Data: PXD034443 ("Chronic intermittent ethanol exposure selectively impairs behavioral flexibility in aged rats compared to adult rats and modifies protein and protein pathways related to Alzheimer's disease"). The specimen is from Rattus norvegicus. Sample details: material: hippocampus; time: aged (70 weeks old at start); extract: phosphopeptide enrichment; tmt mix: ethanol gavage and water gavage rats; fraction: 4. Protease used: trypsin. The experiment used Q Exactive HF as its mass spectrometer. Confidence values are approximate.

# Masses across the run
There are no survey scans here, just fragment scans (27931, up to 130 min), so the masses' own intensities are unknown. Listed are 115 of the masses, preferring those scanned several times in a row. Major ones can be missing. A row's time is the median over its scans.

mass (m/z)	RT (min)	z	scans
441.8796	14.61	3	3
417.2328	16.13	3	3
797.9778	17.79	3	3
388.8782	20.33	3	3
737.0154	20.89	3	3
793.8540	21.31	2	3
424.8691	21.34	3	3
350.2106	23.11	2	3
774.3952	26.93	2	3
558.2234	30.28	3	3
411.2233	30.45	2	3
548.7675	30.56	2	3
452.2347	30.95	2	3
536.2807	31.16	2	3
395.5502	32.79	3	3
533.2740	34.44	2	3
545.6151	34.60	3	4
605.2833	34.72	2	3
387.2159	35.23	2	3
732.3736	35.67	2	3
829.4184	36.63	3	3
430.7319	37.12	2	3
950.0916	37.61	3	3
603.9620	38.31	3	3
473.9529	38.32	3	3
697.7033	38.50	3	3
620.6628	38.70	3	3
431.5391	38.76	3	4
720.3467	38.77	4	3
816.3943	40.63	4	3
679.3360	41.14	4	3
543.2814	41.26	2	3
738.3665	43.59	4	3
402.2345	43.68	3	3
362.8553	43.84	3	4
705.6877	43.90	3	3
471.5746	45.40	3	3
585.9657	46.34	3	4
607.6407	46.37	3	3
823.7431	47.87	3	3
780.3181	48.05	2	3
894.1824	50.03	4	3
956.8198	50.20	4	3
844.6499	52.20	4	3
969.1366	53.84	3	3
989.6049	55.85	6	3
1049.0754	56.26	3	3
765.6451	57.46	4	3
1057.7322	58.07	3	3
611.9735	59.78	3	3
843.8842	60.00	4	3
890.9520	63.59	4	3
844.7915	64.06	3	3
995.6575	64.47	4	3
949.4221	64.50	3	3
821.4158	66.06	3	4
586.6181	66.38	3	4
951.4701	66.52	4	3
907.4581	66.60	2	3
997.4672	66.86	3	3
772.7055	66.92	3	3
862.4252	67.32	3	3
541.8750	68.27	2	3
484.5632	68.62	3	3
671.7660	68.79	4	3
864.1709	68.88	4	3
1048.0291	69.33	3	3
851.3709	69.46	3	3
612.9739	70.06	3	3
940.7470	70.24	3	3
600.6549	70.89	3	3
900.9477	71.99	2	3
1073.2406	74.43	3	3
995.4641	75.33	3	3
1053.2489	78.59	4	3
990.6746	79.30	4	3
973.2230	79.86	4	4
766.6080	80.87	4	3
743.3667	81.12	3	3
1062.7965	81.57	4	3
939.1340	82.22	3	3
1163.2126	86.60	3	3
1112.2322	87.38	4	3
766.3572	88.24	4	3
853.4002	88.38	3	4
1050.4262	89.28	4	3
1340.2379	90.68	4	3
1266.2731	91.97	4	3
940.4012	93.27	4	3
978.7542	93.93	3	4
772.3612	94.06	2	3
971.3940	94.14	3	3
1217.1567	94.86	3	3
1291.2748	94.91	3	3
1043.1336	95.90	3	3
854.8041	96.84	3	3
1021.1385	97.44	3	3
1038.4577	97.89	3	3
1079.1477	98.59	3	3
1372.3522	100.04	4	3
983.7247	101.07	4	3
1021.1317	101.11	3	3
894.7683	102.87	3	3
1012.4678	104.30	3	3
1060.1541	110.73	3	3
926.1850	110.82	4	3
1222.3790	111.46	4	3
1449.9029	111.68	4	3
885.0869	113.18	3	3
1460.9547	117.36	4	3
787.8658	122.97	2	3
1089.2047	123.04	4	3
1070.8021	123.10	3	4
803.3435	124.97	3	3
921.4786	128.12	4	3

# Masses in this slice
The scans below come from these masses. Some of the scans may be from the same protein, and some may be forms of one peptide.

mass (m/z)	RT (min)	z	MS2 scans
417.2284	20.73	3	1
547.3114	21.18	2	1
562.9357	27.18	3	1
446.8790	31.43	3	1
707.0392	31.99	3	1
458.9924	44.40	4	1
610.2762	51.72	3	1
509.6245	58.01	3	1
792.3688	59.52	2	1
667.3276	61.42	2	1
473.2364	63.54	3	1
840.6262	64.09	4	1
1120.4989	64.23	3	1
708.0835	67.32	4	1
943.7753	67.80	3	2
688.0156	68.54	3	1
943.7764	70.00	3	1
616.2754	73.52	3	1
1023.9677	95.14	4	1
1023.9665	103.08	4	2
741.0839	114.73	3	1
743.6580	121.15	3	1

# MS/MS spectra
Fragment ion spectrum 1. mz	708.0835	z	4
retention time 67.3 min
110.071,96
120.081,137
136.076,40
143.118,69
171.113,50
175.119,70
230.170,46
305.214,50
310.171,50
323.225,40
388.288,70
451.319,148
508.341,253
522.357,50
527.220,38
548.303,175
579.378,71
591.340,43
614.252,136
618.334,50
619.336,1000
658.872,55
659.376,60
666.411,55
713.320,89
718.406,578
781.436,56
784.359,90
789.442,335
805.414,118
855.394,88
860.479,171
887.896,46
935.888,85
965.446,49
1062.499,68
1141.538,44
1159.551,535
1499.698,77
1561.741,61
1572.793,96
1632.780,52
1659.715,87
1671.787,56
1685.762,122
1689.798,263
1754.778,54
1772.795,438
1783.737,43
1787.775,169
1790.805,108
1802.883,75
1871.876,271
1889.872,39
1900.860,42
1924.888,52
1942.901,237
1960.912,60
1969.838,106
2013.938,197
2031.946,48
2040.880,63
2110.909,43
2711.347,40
Fragment assignments:
* 175.119 = y1
* 805.414 = y8
* 965.446 = y9
* 1062.499 = y10
* 1159.551 = y11
* 1783.737 = y16
* 935.888 = y17++
* 1969.838 = y18
* 2040.880 = y19
* 548.303 = b3
* 619.336 = b4
* 718.406 = b5
* 789.442 = b6
* 860.479 = b7
* 1499.698 = y14-H3PO4
* 1685.762 = y16-H3PO4
* 1772.795 = y17-H3PO4
* 1871.876 = y18-H3PO4
* 1942.901 = y19-H3PO4
* 1572.793 = b14-H3PO4
* 591.340 = a4
* 143.118 = int. AV-CO
* 171.113 = int. AV
* 305.214 = tag ion
Assignment: (tmtpro)-DGAAVAAVSADRDS(ph)PPC(cam)SGLNATSR [95%]
Protein: Gap junction gamma-2 protein (Gjc2, Q80XF7)

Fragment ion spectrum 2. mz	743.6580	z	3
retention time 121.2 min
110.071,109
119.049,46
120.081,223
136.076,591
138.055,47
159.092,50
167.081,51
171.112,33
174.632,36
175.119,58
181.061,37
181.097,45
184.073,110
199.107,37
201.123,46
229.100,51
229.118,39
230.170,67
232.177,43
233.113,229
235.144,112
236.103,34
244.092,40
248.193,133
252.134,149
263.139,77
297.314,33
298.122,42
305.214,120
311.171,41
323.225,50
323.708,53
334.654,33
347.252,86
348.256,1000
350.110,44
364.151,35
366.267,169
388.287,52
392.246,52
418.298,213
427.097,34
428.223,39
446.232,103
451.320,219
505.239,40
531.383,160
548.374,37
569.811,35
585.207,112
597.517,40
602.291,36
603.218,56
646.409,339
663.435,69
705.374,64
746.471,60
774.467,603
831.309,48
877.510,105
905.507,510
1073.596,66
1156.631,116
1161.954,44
Fragment assignments:
* 233.113 = y2
* 418.298 = b1
* 531.383 = b2
* 646.409 = b3
* 774.467 = b4
* 905.507 = b5
* 1073.596 = b7
* 1156.631 = b8-H3PO4
* 746.471 = a4
* 877.510 = a5
* 350.110 = int. PAT(ph)
* 136.076 = imm. Y
* 305.214 = tag ion
Assignment: (tmtpro)-ILDQMPAT(ph)PSS(ph)PMYVD [70%]; (tmtpro)-ILDQMPAT(ph)PS(ph)SPMYVD [10%]; (tmtpro)-ILDQMPATPS(ph)S(ph)PMYVD [10%]
Localization is not certain.
Protein: mitogen-activated protein kinase kinase (Map2k4, A0ABK0L269)

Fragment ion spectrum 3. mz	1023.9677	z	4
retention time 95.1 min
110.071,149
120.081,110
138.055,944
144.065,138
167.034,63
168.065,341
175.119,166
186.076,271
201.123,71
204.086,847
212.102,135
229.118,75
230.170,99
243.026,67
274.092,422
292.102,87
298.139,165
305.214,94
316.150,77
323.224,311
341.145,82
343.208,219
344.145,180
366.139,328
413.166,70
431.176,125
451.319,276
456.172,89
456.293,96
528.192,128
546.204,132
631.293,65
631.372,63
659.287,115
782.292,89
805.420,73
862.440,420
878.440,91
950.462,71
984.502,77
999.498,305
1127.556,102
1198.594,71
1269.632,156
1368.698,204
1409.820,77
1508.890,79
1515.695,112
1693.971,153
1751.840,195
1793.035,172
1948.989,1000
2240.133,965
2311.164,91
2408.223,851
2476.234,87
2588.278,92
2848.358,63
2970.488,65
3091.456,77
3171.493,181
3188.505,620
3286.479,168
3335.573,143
Fragment assignments:
* 175.119 = y1
* 343.208 = y3
* 456.293 = y4
* 805.420 = y7
* 862.440 = y8
* 999.498 = y9
* 1127.556 = y10
* 1198.594 = y11
* 1269.632 = y12
* 1368.698 = y13
* 1751.840 = y18
* 110.071 = imm. H
* 120.081 = imm. F
* 305.214 = tag ion
Assignment: (tmtpro)-DSLDDLFPNEDEQSPAPS(ph)PGGGDVAAQHGGYEIPAR [35%]; (tmtpro)-DSLDDLFPNEDEQS(ph)PAPSPGGGDVAAQHGGYEIPAR [25%]; (tmtpro)-DS(ph)LDDLFPNEDEQSPAPSPGGGDVAAQHGGYEIPAR [25%]
Localization is not certain.
Protein: Kinesin light chain (Klc2, A0A8I5Y868)

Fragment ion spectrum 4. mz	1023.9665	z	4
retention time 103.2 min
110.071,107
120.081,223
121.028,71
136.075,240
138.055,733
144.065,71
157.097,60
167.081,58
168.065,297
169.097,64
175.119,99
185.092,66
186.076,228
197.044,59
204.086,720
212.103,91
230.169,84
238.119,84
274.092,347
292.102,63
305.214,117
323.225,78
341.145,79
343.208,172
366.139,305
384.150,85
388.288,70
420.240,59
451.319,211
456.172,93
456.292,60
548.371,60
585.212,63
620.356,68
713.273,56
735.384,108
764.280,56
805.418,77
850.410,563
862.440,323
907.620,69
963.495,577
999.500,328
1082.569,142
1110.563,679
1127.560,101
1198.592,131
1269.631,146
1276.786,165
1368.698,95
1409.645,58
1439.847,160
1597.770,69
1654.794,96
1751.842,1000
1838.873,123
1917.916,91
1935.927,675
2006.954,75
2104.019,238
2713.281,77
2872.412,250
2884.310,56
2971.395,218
Fragment assignments:
* 175.119 = y1
* 343.208 = y3
* 456.292 = y4
* 805.418 = y7
* 862.440 = y8
* 999.500 = y9
* 1127.560 = y10
* 1198.592 = y11
* 1269.631 = y12
* 1368.698 = y13
* 1597.770 = y16
* 1654.794 = y17
* 1751.842 = y18
* 1838.873 = y19
* 1935.927 = y20
* 2006.954 = y21
* 2104.019 = y22
* 420.240 = b1
* 620.356 = b3
* 735.384 = b4
* 850.410 = b5
* 963.495 = b6
* 1110.563 = b7
* 1917.916 = y20-H2O
* 1082.569 = a7
* 157.097 = int. PS-CO
* 167.081 = int. PS-H2O
* 169.097 = int. PA
* 185.092 = int. PS
* 212.103 = int. PN
* 341.145 = int. PNE
* 384.150 = int. PGGGD
* 456.172 = int. PNED
* 585.212 = int. PNEDE
* 713.273 = int. PNEDEQ
* 110.071 = imm. H
* 120.081 = imm. F
* 136.075 = imm. Y
* 305.214 = tag ion
Assignment: (tmtpro)-DSLDDLFPNEDEQS(ph)PAPSPGGGDVAAQHGGYEIPAR [99%]
Protein: Kinesin light chain (Klc2, A0A8I5Y868)

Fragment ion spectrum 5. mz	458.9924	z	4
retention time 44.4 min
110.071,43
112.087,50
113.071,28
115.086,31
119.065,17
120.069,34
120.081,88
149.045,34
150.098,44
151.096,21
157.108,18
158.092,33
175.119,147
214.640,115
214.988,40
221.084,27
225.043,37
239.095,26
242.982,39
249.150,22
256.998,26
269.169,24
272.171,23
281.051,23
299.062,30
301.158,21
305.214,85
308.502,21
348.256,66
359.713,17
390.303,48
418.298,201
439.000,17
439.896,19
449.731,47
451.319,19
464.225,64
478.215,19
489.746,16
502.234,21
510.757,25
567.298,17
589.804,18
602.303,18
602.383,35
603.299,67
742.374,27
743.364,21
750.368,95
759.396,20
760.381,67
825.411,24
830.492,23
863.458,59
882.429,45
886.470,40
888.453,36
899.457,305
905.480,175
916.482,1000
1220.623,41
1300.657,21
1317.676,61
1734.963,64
Fragment assignments:
* 175.119 = y1
* 214.640 = y3++
* 502.234 = y7++
* 418.298 = b1
* 602.383 = b3
* 830.492 = b5
* 157.108 = y1-H2O
* 158.092 = y1-NH3
* 249.150 = y4-H3PO4++
* 905.480 = y7-H3PO4
* 510.757 = y8-H3PO4++
* 567.298 = y9-H3PO4++
* 1220.623 = y10-H3PO4
* 1317.676 = y11-H3PO4
* 390.303 = a1
* 110.071 = imm. H
* 112.087 = imm. R-NH3
* 305.214 = tag ion
Assignment: (tmtpro)-LPSLDHRDS(ph)PRR [99%]
Protein: Rho guanine nucleotide exchange factor 17 (Arhgef17, A0A0G2JXT9)

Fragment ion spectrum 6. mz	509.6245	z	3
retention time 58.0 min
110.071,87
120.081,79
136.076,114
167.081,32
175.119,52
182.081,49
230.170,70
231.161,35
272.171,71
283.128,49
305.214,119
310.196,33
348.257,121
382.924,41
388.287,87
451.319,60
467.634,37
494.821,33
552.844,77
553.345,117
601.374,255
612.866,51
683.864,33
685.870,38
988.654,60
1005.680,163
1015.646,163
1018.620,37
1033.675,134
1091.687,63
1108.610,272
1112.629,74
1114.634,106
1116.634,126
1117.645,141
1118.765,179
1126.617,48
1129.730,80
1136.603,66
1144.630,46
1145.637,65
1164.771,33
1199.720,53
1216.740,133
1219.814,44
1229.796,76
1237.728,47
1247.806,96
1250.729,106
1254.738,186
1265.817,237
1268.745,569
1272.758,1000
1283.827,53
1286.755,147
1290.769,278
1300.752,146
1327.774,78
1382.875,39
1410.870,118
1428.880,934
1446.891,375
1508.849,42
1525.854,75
Fragment assignments:
* 182.081 = y1
* 283.128 = y2
* 231.161 = b1++
* 601.374 = b3-H3PO4
* 1033.675 = b4-H3PO4
* 1114.634 = b4-NH3
* 1247.806 = b6-H3PO4
* 1327.774 = b6-H2O
* 136.076 = imm. Y
* 305.214 = tag ion
Assignment: (tmtpro)-RAS(ph)K(tmtpro)LTY [80%]; (tmtpro)-RASK(tmtpro)LT(ph)Y [10%]
Localization is not certain.
Protein: Ankrd40 protein (Ankrd40, A0A9K3Y7U6)

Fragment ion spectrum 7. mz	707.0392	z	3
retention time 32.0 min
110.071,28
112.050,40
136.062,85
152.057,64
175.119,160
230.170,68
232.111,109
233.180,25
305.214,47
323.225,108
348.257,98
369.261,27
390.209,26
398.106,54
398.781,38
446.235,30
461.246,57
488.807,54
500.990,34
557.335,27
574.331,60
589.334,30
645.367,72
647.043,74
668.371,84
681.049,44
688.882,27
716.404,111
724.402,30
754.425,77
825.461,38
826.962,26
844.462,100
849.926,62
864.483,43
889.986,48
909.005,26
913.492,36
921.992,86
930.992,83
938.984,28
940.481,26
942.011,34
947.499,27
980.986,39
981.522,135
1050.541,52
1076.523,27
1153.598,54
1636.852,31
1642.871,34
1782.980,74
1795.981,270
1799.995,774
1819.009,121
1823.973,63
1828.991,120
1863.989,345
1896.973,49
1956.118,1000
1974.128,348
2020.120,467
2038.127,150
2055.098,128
Fragment assignments:
* 175.119 = y1
* 390.209 = y3
* 461.246 = y4
* 574.331 = y5
* 645.367 = y6
* 716.404 = y7
* 844.462 = y8
* 981.522 = y9
* 369.261 = b1++
* 1050.541 = y10-H3PO4
* 589.334 = b5-H3PO4++
* 688.882 = b7-H3PO4++
* 724.402 = b8-H3PO4++
* 110.071 = imm. H
* 305.214 = tag ion
Assignment: (tmtpro)-K(tmtpro)SM(ox)S(ph)HQAAIASQR [80%]; (tmtpro)-K(tmtpro)S(ph)M(ox)SHQAAIASQR [10%]
Localization is not certain.
Protein: Similar to Vacuolar protein sorting 26 homolog (VPS26 protein homolog), isoform CRA_a (Vps26b, M0R4K2)

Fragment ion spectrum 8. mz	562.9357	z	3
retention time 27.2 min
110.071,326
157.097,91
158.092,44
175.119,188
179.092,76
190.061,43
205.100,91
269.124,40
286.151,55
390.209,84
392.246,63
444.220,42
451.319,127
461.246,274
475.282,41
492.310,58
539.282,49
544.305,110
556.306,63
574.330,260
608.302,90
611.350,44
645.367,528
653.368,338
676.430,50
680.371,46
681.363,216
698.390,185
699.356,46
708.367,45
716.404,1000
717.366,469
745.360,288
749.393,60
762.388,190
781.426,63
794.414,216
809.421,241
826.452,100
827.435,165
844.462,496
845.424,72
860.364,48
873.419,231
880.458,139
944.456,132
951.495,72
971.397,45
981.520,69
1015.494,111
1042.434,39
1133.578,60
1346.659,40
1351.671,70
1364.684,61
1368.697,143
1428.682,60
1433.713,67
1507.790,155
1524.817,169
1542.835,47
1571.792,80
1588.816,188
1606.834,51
Fragment assignments:
* 175.119 = y1
* 390.209 = y3
* 461.246 = y4
* 574.330 = y5
* 645.367 = y6
* 716.404 = y7
* 844.462 = y8
* 981.520 = y9
* 392.246 = b1
* 539.282 = b2
* 971.397 = b5
* 1042.434 = b6
* 158.092 = y1-NH3
* 286.151 = y2-NH3
* 444.220 = y4-NH3
* 698.390 = y7-H2O
* 826.452 = y8-H2O
* 827.435 = y8-NH3
* 475.282 = b2-CH4SO
* 608.302 = b3-H3PO4
* 745.360 = b4-H3PO4
* 873.419 = b5-H3PO4
* 944.456 = b6-H3PO4
* 1015.494 = b7-H3PO4
* 110.071 = imm. H
Assignment: (tmtpro)-SM(ox)S(ph)HQAAIASQR [99%]
Protein: Similar to Vacuolar protein sorting 26 homolog (VPS26 protein homolog), isoform CRA_a (Vps26b, M0R4K2)

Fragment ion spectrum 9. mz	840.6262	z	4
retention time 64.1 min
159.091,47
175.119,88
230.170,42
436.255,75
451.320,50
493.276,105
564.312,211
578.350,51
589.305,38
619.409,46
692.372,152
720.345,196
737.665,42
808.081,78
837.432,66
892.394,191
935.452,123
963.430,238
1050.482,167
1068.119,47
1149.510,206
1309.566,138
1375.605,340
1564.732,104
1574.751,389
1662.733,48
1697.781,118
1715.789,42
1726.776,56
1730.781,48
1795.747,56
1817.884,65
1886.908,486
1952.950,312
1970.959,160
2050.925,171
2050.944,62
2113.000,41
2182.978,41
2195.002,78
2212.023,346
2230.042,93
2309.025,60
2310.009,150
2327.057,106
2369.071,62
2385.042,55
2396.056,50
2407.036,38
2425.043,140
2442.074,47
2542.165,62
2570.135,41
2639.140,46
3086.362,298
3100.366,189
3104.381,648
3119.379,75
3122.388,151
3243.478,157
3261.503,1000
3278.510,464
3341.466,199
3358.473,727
Fragment assignments:
* 175.119 = y1
* 589.305 = y5
* 720.345 = y6
* 892.394 = y8
* 963.430 = y9
* 1149.510 = y10
* 1375.605 = y12
* 1795.747 = y15
* 2050.925 = y17
* 2310.009 = y20
* 2425.043 = y21
* 436.255 = b1
* 493.276 = b2
* 564.312 = b3
* 692.372 = b4
* 935.452 = b6
* 1050.482 = b7
* 1309.566 = b10
* 1564.732 = b12
* 1817.884 = b14
* 737.665 = b17+++
* 1697.781 = y15-H3PO4
* 1952.950 = y17-H3PO4
* 2212.023 = y20-H3PO4
* 2327.057 = y21-H3PO4
* 2407.036 = y21-H2O
* 2442.074 = y22-H3PO4
* 2570.135 = y23-H3PO4
* 1886.908 = b15-H3PO4
* 2113.000 = b17-H3PO4
* 2542.165 = b21-H3PO4
* 159.091 = imm. W
Assignment: (tmtpro)-MGAQQDDGSDVRPRS(ph)PEWAGDMTQGQR [99%]
Protein: Rho guanine nucleotide exchange factor 17 (Arhgef17, A0A0G2JXT9)

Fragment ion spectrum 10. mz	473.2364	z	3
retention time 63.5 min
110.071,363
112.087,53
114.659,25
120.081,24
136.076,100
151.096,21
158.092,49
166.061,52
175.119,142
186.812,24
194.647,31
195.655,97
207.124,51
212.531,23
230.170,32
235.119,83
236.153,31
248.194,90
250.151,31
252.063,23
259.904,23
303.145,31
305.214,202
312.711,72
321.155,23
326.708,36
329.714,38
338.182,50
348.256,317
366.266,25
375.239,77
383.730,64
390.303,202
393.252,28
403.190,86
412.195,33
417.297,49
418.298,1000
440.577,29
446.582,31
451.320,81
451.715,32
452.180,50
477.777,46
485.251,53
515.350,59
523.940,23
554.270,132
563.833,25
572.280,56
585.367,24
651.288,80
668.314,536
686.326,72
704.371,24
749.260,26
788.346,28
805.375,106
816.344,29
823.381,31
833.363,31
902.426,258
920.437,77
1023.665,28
Fragment assignments:
* 175.119 = y1
* 338.182 = y2
* 485.251 = y3
* 452.180 = y6++
* 418.298 = b1
* 515.350 = b2
* 326.708 = b3++
* 383.730 = b4++
* 158.092 = y1-NH3
* 321.155 = y2-NH3
* 554.270 = y4-H3PO4
* 668.314 = y5-H3PO4
* 749.260 = y5-NH3
* 805.375 = y6-H3PO4
* 403.190 = y6-H3PO4++
* 902.426 = y7-H3PO4
* 451.715 = y7-H3PO4++
* 390.303 = a1
* 440.577 = precursor-H3PO4+++
* 207.124 = int. PH-CO
* 235.119 = int. PH
* 110.071 = imm. H
* 112.087 = imm. R-NH3
* 120.081 = imm. F
* 136.076 = imm. Y
* 305.214 = tag ion
Assignment: (tmtpro)-IPHNS(ph)FYR [99%]
Protein: Monoacylglycerol lipase ABHD6 (Abhd6, Q5XI64)

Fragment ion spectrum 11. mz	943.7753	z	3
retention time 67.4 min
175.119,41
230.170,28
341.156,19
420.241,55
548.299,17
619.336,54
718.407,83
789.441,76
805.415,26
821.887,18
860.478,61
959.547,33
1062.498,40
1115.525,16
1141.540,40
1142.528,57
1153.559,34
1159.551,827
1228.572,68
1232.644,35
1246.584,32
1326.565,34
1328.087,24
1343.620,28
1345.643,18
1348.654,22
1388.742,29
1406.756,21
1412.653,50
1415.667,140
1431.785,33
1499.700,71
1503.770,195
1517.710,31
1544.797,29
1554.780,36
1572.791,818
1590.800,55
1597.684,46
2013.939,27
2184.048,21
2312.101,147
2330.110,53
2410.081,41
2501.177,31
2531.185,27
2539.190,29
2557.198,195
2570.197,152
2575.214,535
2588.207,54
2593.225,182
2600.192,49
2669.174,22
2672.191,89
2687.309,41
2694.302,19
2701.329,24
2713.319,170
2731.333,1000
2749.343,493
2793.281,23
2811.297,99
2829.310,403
The same neutral mass as scan 1, at another charge and at about the same time. The peaks in common include that scan's b4, b5, b6, b7, y1, y8, y10 and y11.
Fragment assignments:
* 175.119 = y1
* 805.415 = y8
* 1062.498 = y10
* 1159.551 = y11
* 1597.684 = y14
* 2410.081 = y24
* 420.241 = b1
* 548.299 = b3
* 619.336 = b4
* 718.407 = b5
* 789.441 = b6
* 860.478 = b7
* 959.547 = b8
* 1232.644 = b11
* 1388.742 = b12
* 1503.770 = b13
* 1142.528 = y11-NH3
* 1228.572 = y12-H3PO4
* 1499.700 = y14-H3PO4
* 2312.101 = y24-H3PO4
* 1572.791 = b14-H3PO4
* 2184.048 = b20-H3PO4
* 2829.310 = precursor
Assignment: (tmtpro)-DGAAVAAVSADRDS(ph)PPC(cam)SGLNATSR [99%]
Protein: Gap junction gamma-2 protein (Gjc2, Q80XF7)

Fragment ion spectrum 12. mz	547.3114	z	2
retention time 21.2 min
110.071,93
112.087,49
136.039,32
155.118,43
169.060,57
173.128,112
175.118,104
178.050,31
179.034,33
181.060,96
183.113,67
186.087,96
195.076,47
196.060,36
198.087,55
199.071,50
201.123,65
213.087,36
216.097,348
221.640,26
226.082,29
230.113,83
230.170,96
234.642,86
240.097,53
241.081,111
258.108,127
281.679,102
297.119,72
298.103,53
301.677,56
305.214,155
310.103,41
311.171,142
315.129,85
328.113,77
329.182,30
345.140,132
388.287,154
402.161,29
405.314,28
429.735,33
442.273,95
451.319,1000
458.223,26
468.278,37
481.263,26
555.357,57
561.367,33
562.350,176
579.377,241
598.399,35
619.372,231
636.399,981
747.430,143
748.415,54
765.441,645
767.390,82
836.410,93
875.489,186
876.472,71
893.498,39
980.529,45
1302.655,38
Fragment assignments:
* 451.319 = y1
* 579.377 = y2
* 636.399 = y3
* 765.441 = y4
* 893.498 = y5
* 980.529 = y6
* 201.123 = b2
* 329.182 = b3
* 458.223 = b4
* 561.367 = y2-H2O
* 562.350 = y2-NH3
* 619.372 = y3-NH3
* 747.430 = y4-H2O
* 748.415 = y4-NH3
* 875.489 = y5-H2O
* 876.472 = y5-NH3
* 183.113 = b2-H2O
* 311.171 = b3-H2O
* 173.128 = a2
* 186.087 = int. GQ
* 198.087 = int. SQ-H2O
* 216.097 = int. SQ
* 230.113 = int. QE-CO
* 240.097 = int. QE-H2O
* 258.108 = int. QE
* 297.119 = int. QEG-H2O
* 315.129 = int. QEG
* 345.140 = int. SQE
* 402.161 = int. SQEG
* 305.214 = tag ion
Assignment: ISQEGQK(tmtpro) [99%]
Protein: Trifunctional enzyme subunit alpha, mitochondrial (Hadha, Q64428)

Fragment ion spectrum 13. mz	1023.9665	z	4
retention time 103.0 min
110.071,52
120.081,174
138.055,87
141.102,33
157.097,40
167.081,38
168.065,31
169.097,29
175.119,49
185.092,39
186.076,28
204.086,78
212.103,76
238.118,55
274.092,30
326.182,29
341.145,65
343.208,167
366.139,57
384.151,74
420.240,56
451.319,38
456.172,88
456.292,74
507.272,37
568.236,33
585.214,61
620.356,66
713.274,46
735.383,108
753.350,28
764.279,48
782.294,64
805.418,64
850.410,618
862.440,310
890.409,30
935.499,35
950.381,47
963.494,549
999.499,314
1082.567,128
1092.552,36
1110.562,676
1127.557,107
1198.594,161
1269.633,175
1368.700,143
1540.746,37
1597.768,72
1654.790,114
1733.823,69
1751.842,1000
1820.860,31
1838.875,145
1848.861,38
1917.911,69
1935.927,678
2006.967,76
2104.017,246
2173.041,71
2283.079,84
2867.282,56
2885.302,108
The same precursor as scan 4 and at about the same time. Recurring here: scan 4's y13, y16, y17, y18, y19, y20, y21 and y22.
Fragment assignments:
* 175.119 = y1
* 343.208 = y3
* 456.292 = y4
* 805.418 = y7
* 862.440 = y8
* 999.499 = y9
* 1127.557 = y10
* 1198.594 = y11
* 1269.633 = y12
* 1368.700 = y13
* 1540.746 = y15
* 1597.768 = y16
* 1654.790 = y17
* 1751.842 = y18
* 1838.875 = y19
* 1935.927 = y20
* 2006.967 = y21
* 2104.017 = y22
* 420.240 = b1
* 507.272 = b2
* 620.356 = b3
* 735.383 = b4
* 850.410 = b5
* 963.494 = b6
* 1110.562 = b7
* 326.182 = y3-NH3
* 1733.823 = y18-H2O
* 1820.860 = y19-H2O
* 1917.911 = y20-H2O
* 2173.041 = y23-H3PO4
* 2885.302 = y29-H3PO4
* 1092.552 = b7-H2O
* 935.499 = a6
* 1082.567 = a7
* 141.102 = int. PA-CO
* 157.097 = int. PS-CO
* 167.081 = int. PS-H2O
* 169.097 = int. PA
* 185.092 = int. PS
* 212.103 = int. PN
* 341.145 = int. PNE
* 384.151 = int. PGGGD
* 456.172 = int. PNED
* 585.214 = int. PNEDE
* 713.274 = int. PNEDEQ
* 110.071 = imm. H
* 120.081 = imm. F
Assignment: (tmtpro)-DSLDDLFPNEDEQS(ph)PAPSPGGGDVAAQHGGYEIPAR [98%]
Protein: Kinesin light chain (Klc2, A0A8I5Y868)

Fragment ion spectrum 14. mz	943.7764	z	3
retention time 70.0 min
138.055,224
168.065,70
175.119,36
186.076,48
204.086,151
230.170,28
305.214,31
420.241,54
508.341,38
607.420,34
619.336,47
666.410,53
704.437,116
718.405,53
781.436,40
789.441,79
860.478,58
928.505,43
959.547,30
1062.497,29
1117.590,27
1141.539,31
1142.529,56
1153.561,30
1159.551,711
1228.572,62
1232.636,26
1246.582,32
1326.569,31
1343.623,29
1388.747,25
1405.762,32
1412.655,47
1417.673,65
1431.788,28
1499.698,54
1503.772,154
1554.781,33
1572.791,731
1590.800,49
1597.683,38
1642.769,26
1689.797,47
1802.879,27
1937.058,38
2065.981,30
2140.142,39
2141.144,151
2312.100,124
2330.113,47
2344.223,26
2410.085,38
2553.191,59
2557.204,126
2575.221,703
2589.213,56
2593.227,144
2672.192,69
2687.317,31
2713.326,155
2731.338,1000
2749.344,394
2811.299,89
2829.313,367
The same neutral mass as scan 1, at another charge, but 3 min later. Recurring here: scan 1's b4, b5, b6, b7, y1, y10 and y11.
Fragment assignments:
* 175.119 = y1
* 1062.497 = y10
* 1159.551 = y11
* 1597.683 = y14
* 2410.085 = y24
* 420.241 = b1
* 619.336 = b4
* 718.405 = b5
* 789.441 = b6
* 860.478 = b7
* 959.547 = b8
* 1232.636 = b11
* 1388.747 = b12
* 1503.772 = b13
* 1142.529 = y11-NH3
* 1228.572 = y12-H3PO4
* 1499.698 = y14-H3PO4
* 2312.100 = y24-H3PO4
* 1572.791 = b14-H3PO4
* 2557.204 = b24-H3PO4
* 2829.313 = precursor
* 305.214 = tag ion
Assignment: (tmtpro)-DGAAVAAVSADRDS(ph)PPC(cam)SGLNATSR [98%]
Protein: Gap junction gamma-2 protein (Gjc2, Q80XF7)

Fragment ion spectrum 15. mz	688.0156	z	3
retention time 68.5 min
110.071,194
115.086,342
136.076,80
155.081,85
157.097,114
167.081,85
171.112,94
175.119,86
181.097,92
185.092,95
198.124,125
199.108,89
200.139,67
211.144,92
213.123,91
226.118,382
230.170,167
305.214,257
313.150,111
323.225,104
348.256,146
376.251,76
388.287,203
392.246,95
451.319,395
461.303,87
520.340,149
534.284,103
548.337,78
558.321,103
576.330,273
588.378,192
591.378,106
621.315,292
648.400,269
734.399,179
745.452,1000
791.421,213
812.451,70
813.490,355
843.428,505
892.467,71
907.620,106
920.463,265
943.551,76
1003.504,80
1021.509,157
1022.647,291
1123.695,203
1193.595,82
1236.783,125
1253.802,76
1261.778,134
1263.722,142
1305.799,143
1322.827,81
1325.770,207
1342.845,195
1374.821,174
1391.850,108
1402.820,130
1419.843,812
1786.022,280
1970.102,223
Fragment assignments:
* 451.319 = y1
* 843.428 = y5
* 534.284 = b3
* 621.315 = b4
* 734.399 = b5
* 791.421 = b6
* 920.463 = b7
* 1021.509 = b8
* 520.340 = y2-H3PO4
* 591.378 = y3-H3PO4
* 648.400 = y4-H3PO4
* 745.452 = y5-H3PO4
* 943.551 = y7-H3PO4
* 1003.504 = b8-H2O
* 892.467 = a7
* 226.118 = int. PGA
* 305.214 = tag ion
Assignment: (tmtpro)-GGDSIGETPTPGAS(ph)K(tmtpro) [99%]
Protein: Splicing factor 3B subunit 1 (Sf3b1, G3V7T6)

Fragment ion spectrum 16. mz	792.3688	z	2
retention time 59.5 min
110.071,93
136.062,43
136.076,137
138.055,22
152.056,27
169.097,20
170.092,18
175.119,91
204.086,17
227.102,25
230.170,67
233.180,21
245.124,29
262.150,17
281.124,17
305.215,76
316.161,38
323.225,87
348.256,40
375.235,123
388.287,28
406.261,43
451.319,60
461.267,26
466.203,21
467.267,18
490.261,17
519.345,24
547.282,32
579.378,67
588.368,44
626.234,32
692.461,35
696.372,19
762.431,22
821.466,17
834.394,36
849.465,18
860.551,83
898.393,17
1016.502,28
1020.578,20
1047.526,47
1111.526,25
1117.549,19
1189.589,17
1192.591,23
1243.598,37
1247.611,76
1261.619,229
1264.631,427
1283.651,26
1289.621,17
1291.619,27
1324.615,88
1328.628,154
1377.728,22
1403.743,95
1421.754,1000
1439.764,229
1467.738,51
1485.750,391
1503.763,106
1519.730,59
Fragment assignments:
* 175.119 = y1
* 262.150 = y2
* 375.235 = y3
* 490.261 = y4
* 898.393 = y8
* 406.261 = b1
* 519.345 = b2
* 245.124 = y2-NH3
* 834.394 = y8-CH4SO
* 588.368 = b3-H3PO4
* 762.431 = b5-H3PO4
* 849.465 = b6-H3PO4
* 1111.526 = b8-H3PO4
* 305.215 = tag ion
Assignment: (tmtpro)-TLS(ph)SSSM(ox)DLSR [90%]
Protein: Kinesin light chain (Klc2, A0A8I5Y868)

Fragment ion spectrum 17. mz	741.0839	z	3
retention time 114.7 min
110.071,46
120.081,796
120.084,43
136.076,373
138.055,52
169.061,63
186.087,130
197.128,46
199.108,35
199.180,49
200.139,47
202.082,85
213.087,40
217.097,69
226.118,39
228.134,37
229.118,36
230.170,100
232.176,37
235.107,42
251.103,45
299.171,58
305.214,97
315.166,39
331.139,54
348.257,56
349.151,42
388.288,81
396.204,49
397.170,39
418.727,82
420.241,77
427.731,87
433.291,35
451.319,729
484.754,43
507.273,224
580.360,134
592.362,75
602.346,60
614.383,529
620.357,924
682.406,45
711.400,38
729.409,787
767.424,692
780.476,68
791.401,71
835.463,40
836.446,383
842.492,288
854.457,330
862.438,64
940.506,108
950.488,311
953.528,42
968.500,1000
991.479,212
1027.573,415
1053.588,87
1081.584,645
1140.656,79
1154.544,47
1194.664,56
Fragment assignments:
* 451.319 = y1
* 614.383 = y2
* 729.409 = y3
* 842.492 = y4
* 1027.573 = y6
* 1140.656 = y7
* 420.241 = b1
* 507.273 = b2
* 620.357 = b3
* 767.424 = b4
* 854.457 = b5
* 968.500 = b6
* 1081.584 = b7
* 1194.664 = b8
* 711.400 = y3-H2O
* 953.528 = y5-NH3
* 602.346 = b3-H2O
* 836.446 = b5-H2O
* 950.488 = b6-H2O
* 592.362 = a3
* 940.506 = a6
* 1053.588 = a7
* 186.087 = int. GQ
* 200.139 = int. NL-CO
* 202.082 = int. SN
* 217.097 = int. FS-H2O
* 228.134 = int. NL
* 229.118 = int. LD
* 235.107 = int. FS
* 299.171 = int. IGQ
* 315.166 = int. SNL
* 331.139 = int. FSN-H2O
* 349.151 = int. FSN
* 120.081 = imm. F
* 136.076 = imm. Y
* 305.214 = tag ion
Assignment: (tmtpro)-DSIFSNLIGQLDYK(tmtpro) [99%]
Protein: Trifunctional enzyme subunit alpha, mitochondrial (Hadha, Q64428)

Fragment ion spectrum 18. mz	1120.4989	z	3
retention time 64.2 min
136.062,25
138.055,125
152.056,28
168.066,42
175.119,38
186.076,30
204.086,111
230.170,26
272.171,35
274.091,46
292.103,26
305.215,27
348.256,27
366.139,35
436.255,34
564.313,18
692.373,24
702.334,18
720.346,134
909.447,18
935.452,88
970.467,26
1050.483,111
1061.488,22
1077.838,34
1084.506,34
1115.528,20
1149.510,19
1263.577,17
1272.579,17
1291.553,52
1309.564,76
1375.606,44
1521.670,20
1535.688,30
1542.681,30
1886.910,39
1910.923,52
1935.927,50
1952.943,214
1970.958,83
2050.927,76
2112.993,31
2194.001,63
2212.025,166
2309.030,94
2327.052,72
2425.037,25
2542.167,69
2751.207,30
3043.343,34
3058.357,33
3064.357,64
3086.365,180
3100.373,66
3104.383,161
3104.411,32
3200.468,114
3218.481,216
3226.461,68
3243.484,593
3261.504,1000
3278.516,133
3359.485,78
The same neutral mass as scan 9, at another charge and at about the same time. Recurring here: scan 9's b7, b10, y1, y6, y10, y12, y17 and y21.
Fragment assignments:
* 175.119 = y1
* 720.346 = y6
* 1149.510 = y10
* 1375.606 = y12
* 2050.927 = y17
* 2425.037 = y21
* 436.255 = b1
* 564.313 = b3
* 692.373 = b4
* 935.452 = b6
* 1050.483 = b7
* 1309.564 = b10
* 909.447 = b14++
* 702.334 = y6-H2O
* 1952.943 = y17-H3PO4
* 2212.025 = y20-H3PO4
* 2327.052 = y21-H3PO4
* 1291.553 = b10-H2O
* 1886.910 = b15-H3PO4
* 2112.993 = b17-H3PO4
* 2542.167 = b21-H3PO4
* 3359.485 = precursor
* 305.215 = tag ion
Assignment: (tmtpro)-MGAQQDDGSDVRPRS(ph)PEWAGDMTQGQR [90%]
Protein: Rho guanine nucleotide exchange factor 17 (Arhgef17, A0A0G2JXT9)

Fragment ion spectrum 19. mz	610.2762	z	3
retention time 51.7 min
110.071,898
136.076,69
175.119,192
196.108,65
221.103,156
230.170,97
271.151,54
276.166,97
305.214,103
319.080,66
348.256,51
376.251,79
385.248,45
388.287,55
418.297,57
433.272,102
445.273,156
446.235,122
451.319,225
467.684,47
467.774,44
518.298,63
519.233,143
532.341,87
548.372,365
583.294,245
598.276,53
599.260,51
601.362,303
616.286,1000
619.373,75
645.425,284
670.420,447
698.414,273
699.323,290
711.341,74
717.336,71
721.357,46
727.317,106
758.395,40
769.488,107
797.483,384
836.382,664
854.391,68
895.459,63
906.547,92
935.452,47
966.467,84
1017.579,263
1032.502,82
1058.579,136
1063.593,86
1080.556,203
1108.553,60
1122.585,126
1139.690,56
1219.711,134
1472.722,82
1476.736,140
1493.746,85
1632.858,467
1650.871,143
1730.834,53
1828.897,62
Fragment assignments:
* 175.119 = y1
* 519.233 = y4
* 616.286 = y5
* 467.684 = y7++
* 376.251 = b1
* 433.272 = b2
* 532.341 = b3
* 895.459 = b6
* 598.276 = y5-H2O
* 599.260 = y5-NH3
* 699.323 = y6-H3PO4
* 836.382 = y7-H3PO4
* 935.452 = y8-H3PO4
* 601.362 = b4-H3PO4
* 698.414 = b5-H3PO4
* 797.483 = b6-H3PO4
* 467.774 = b7-H3PO4++
* 348.256 = a1
* 319.080 = int. HT(ph)
* 110.071 = imm. H
* 305.214 = tag ion
Assignment: (tmtpro)-AGVS(ph)PVHT(ph)PPSC(cam)R [99%]
Protein: WW domain binding protein 1, isoform CRA_b (Wbp1, A6IAK6)

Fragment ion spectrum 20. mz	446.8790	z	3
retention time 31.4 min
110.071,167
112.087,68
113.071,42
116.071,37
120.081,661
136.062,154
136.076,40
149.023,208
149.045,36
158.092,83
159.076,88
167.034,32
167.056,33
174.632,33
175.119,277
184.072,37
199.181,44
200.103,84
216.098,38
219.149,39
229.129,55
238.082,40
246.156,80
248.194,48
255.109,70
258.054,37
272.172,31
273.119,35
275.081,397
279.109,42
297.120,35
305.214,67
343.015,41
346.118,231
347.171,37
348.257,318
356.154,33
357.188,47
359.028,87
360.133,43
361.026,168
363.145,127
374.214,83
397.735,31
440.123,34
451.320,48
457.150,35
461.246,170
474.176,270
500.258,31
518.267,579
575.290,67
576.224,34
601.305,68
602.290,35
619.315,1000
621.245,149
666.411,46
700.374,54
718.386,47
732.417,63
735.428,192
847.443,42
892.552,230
Fragment assignments:
* 175.119 = y1
* 246.156 = y2
* 374.214 = y3
* 461.246 = y4
* 518.267 = y5
* 619.315 = y6
* 718.386 = y7
* 275.081 = b2
* 346.118 = b3
* 474.176 = b4
* 621.245 = b5
* 158.092 = y1-NH3
* 229.129 = y2-NH3
* 357.188 = y3-NH3
* 500.258 = y5-H2O
* 601.305 = y6-H2O
* 602.290 = y6-NH3
* 700.374 = y7-H2O
* 847.443 = y8-H2O
* 258.054 = b2-NH3
* 457.150 = b4-NH3
* 159.076 = int. TG
* 200.103 = int. AQ
* 216.098 = int. SQ
* 255.109 = int. GSQ-H2O
* 273.119 = int. GSQ
* 347.171 = int. AQF
* 360.133 = int. C(cam)AQ
* 112.087 = imm. R-NH3
* 120.081 = imm. F
Assignment: NC(cam)AQFVTGSQAR [99%]
Protein: ATP synthase peripheral stalk subunit d, mitochondrial (Atp5pd, P31399)

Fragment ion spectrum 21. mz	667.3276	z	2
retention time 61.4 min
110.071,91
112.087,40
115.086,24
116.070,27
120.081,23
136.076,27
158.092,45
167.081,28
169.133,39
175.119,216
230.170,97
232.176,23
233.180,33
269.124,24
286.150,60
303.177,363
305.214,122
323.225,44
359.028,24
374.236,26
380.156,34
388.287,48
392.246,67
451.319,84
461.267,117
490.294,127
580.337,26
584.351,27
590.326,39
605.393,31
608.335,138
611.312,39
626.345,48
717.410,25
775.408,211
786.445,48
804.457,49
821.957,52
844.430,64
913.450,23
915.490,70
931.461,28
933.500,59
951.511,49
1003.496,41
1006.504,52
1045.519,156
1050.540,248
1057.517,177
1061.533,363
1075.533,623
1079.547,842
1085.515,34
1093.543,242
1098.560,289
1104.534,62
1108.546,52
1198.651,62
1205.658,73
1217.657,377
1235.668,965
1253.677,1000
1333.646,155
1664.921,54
Fragment assignments:
* 175.119 = y1
* 303.177 = y2
* 775.408 = y6
* 392.246 = b1
* 158.092 = y1-NH3
* 286.150 = y2-NH3
* 611.312 = y5-NH3
* 844.430 = y7-H3PO4
* 461.267 = b2-H3PO4
* 608.335 = b3-H3PO4
* 804.457 = b5-H3PO4
* 933.500 = b6-H3PO4
* 1333.646 = precursor
* 112.087 = imm. R-NH3
* 120.081 = imm. F
* 305.214 = tag ion
Assignment: (tmtpro)-SS(ph)FPVEQR [98%]
Protein: non-specific serine/threonine protein kinase (Sik2, E9PSK5)

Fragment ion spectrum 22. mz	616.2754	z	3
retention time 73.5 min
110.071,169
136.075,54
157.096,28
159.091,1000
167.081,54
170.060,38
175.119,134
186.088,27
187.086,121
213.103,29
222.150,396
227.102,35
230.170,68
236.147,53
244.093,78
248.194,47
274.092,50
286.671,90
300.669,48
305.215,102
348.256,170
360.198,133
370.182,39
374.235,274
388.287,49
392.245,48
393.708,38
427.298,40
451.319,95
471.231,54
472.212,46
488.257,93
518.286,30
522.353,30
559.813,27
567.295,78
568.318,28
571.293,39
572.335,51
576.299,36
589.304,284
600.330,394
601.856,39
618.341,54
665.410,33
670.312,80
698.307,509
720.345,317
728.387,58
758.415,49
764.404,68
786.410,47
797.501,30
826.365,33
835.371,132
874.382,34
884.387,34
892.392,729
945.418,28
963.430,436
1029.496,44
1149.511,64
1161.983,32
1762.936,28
Compared with scan 18, this peptide measures about 1512.67 Da lighter. The peaks in common include scan 18's y1, y6 and y10.
Fragment assignments:
* 175.119 = y1
* 360.198 = y3
* 488.257 = y4
* 589.304 = y5
* 720.345 = y6
* 835.371 = y7
* 892.392 = y8
* 963.430 = y9
* 1149.511 = y10
* 472.212 = b1
* 698.307 = b3
* 884.387 = b4
* 471.231 = y4-NH3
* 571.293 = y5-H2O
* 874.382 = y8-H2O
* 945.418 = y9-H2O
* 600.330 = b3-H3PO4
* 786.410 = b4-H3PO4
* 1029.496 = b7-H3PO4
* 670.312 = a3
* 186.088 = int. QG
* 227.102 = int. PE
* 244.093 = int. AGD
* 159.091 = imm. W
* 305.215 = tag ion
Assignment: (tmtpro)-S(ph)PEWAGDMTQGQR [99%]
Protein: Rho guanine nucleotide exchange factor 17 (Arhgef17, A0A0G2JXT9)

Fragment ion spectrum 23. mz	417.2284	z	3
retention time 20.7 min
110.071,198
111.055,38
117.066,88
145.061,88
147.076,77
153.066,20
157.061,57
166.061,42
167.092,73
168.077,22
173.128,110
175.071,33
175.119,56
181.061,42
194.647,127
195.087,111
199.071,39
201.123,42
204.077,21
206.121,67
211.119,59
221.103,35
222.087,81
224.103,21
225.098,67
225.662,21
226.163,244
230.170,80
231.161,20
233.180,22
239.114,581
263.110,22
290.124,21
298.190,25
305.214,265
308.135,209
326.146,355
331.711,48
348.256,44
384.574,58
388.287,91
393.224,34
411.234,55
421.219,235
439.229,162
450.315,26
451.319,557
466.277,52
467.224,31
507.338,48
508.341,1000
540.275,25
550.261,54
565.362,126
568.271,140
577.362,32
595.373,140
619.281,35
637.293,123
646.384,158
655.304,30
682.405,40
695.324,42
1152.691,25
Fragment assignments:
* 451.319 = y1
* 226.163 = y1++
* 508.341 = y2
* 595.373 = y3
* 298.190 = y3++
* 682.405 = y4
* 239.114 = b2
* 326.146 = b3
* 439.229 = b4
* 568.271 = b5
* 655.304 = b6
* 577.362 = y3-H2O
* 221.103 = b2-H2O
* 111.055 = b2-H2O++
* 308.135 = b3-H2O
* 421.219 = b4-H2O
* 550.261 = b5-H2O
* 637.293 = b6-H2O
* 211.119 = a2
* 411.234 = a4
* 540.275 = a5
* 117.066 = int. SG-CO
* 145.061 = int. SG
* 147.076 = int. SS-CO
* 157.061 = int. SS-H2O
* 173.128 = int. SI-CO
* 175.071 = int. SS
* 201.123 = int. SI
* 225.098 = int. HS
* 467.224 = int. HSIE
* 110.071 = imm. H
* 305.214 = tag ion
Assignment: THSIESSGK(tmtpro) [99%]
Protein: mitogen-activated protein kinase kinase (Map2k4, A0ABK0L269)

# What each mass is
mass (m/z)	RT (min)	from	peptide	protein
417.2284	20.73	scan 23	THSIESSGK(tmtpro)	Map2k4
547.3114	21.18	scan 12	ISQEGQK(tmtpro)	Hadha
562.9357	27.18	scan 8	(tmtpro)-SM(ox)S(ph)HQAAIASQR	Vps26b
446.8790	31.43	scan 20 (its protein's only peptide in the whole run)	NC(cam)AQFVTGSQAR	Atp5pd (rests on one peptide)
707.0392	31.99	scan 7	(tmtpro)-K(tmtpro)SM(ox)S(ph)HQAAIASQR (site uncertain)	Vps26b
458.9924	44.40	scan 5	(tmtpro)-LPSLDHRDS(ph)PRR	Arhgef17
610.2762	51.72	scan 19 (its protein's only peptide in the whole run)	(tmtpro)-AGVS(ph)PVHT(ph)PPSC(cam)R	Wbp1 (rests on one peptide)
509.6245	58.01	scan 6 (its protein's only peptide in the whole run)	(tmtpro)-RAS(ph)K(tmtpro)LTY (site uncertain)	Ankrd40 (rests on one peptide)
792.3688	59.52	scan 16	(tmtpro)-TLS(ph)SSSM(ox)DLSR	Klc2
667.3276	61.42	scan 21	(tmtpro)-SS(ph)FPVEQR	Sik2
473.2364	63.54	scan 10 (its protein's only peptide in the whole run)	(tmtpro)-IPHNS(ph)FYR	Abhd6 (rests on one peptide)
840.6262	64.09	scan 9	(tmtpro)-MGAQQDDGSDVRPRS(ph)PEWAGDMTQGQR	Arhgef17
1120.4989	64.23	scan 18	(tmtpro)-MGAQQDDGSDVRPRS(ph)PEWAGDMTQGQR	Arhgef17
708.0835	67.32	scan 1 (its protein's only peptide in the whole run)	(tmtpro)-DGAAVAAVSADRDS(ph)PPC(cam)SGLNATSR	Gjc2 (rests on one peptide)
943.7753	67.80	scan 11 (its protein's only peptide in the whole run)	(tmtpro)-DGAAVAAVSADRDS(ph)PPC(cam)SGLNATSR	Gjc2 (rests on one peptide)
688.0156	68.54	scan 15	(tmtpro)-GGDSIGETPTPGAS(ph)K(tmtpro)	Sf3b1
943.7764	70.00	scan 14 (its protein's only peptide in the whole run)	(tmtpro)-DGAAVAAVSADRDS(ph)PPC(cam)SGLNATSR	Gjc2 (rests on one peptide)
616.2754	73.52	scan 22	(tmtpro)-S(ph)PEWAGDMTQGQR	Arhgef17
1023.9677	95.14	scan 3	(tmtpro)-DSLDDLFPNEDEQSPAPS(ph)PGGGDVAAQHGGYEIPAR (site uncertain)	Klc2
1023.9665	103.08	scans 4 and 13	(tmtpro)-DSLDDLFPNEDEQS(ph)PAPSPGGGDVAAQHGGYEIPAR	Klc2
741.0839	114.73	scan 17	(tmtpro)-DSIFSNLIGQLDYK(tmtpro)	Hadha
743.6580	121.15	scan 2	(tmtpro)-ILDQMPAT(ph)PSS(ph)PMYVD (site uncertain)	Map2k4

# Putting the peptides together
- Scans 2 and 23: 2 peptides of mitogen-activated protein kinase kinase (Map2k4, A0ABK0L269). These scans cover residues 114-122 and 420-435 of its 435 residues.
- Scans 3, 4, 13 and 16: 2 peptides of Kinesin light chain (Klc2, A0A8I5Y868). These scans cover residues 232-267 and 676-686 of its 692 residues.
- Scans 5, 9, 18 and 22: 3 peptides of Rho guanine nucleotide exchange factor 17 (Arhgef17, A0A0G2JXT9). These scans cover residues 597-623 and 1997-2008 of its 2057 residues.
- Scans 7 and 8: 2 peptides of Similar to Vacuolar protein sorting 26 homolog (VPS26 protein homolog), isoform CRA_a (Vps26b, M0R4K2). These scans cover residues 301-313 of its 336 residues.
- Scans 12 and 17: 2 peptides of Trifunctional enzyme subunit alpha, mitochondrial (Hadha, Q64428). These scans cover residues 119-125 and 423-436 of its 763 residues.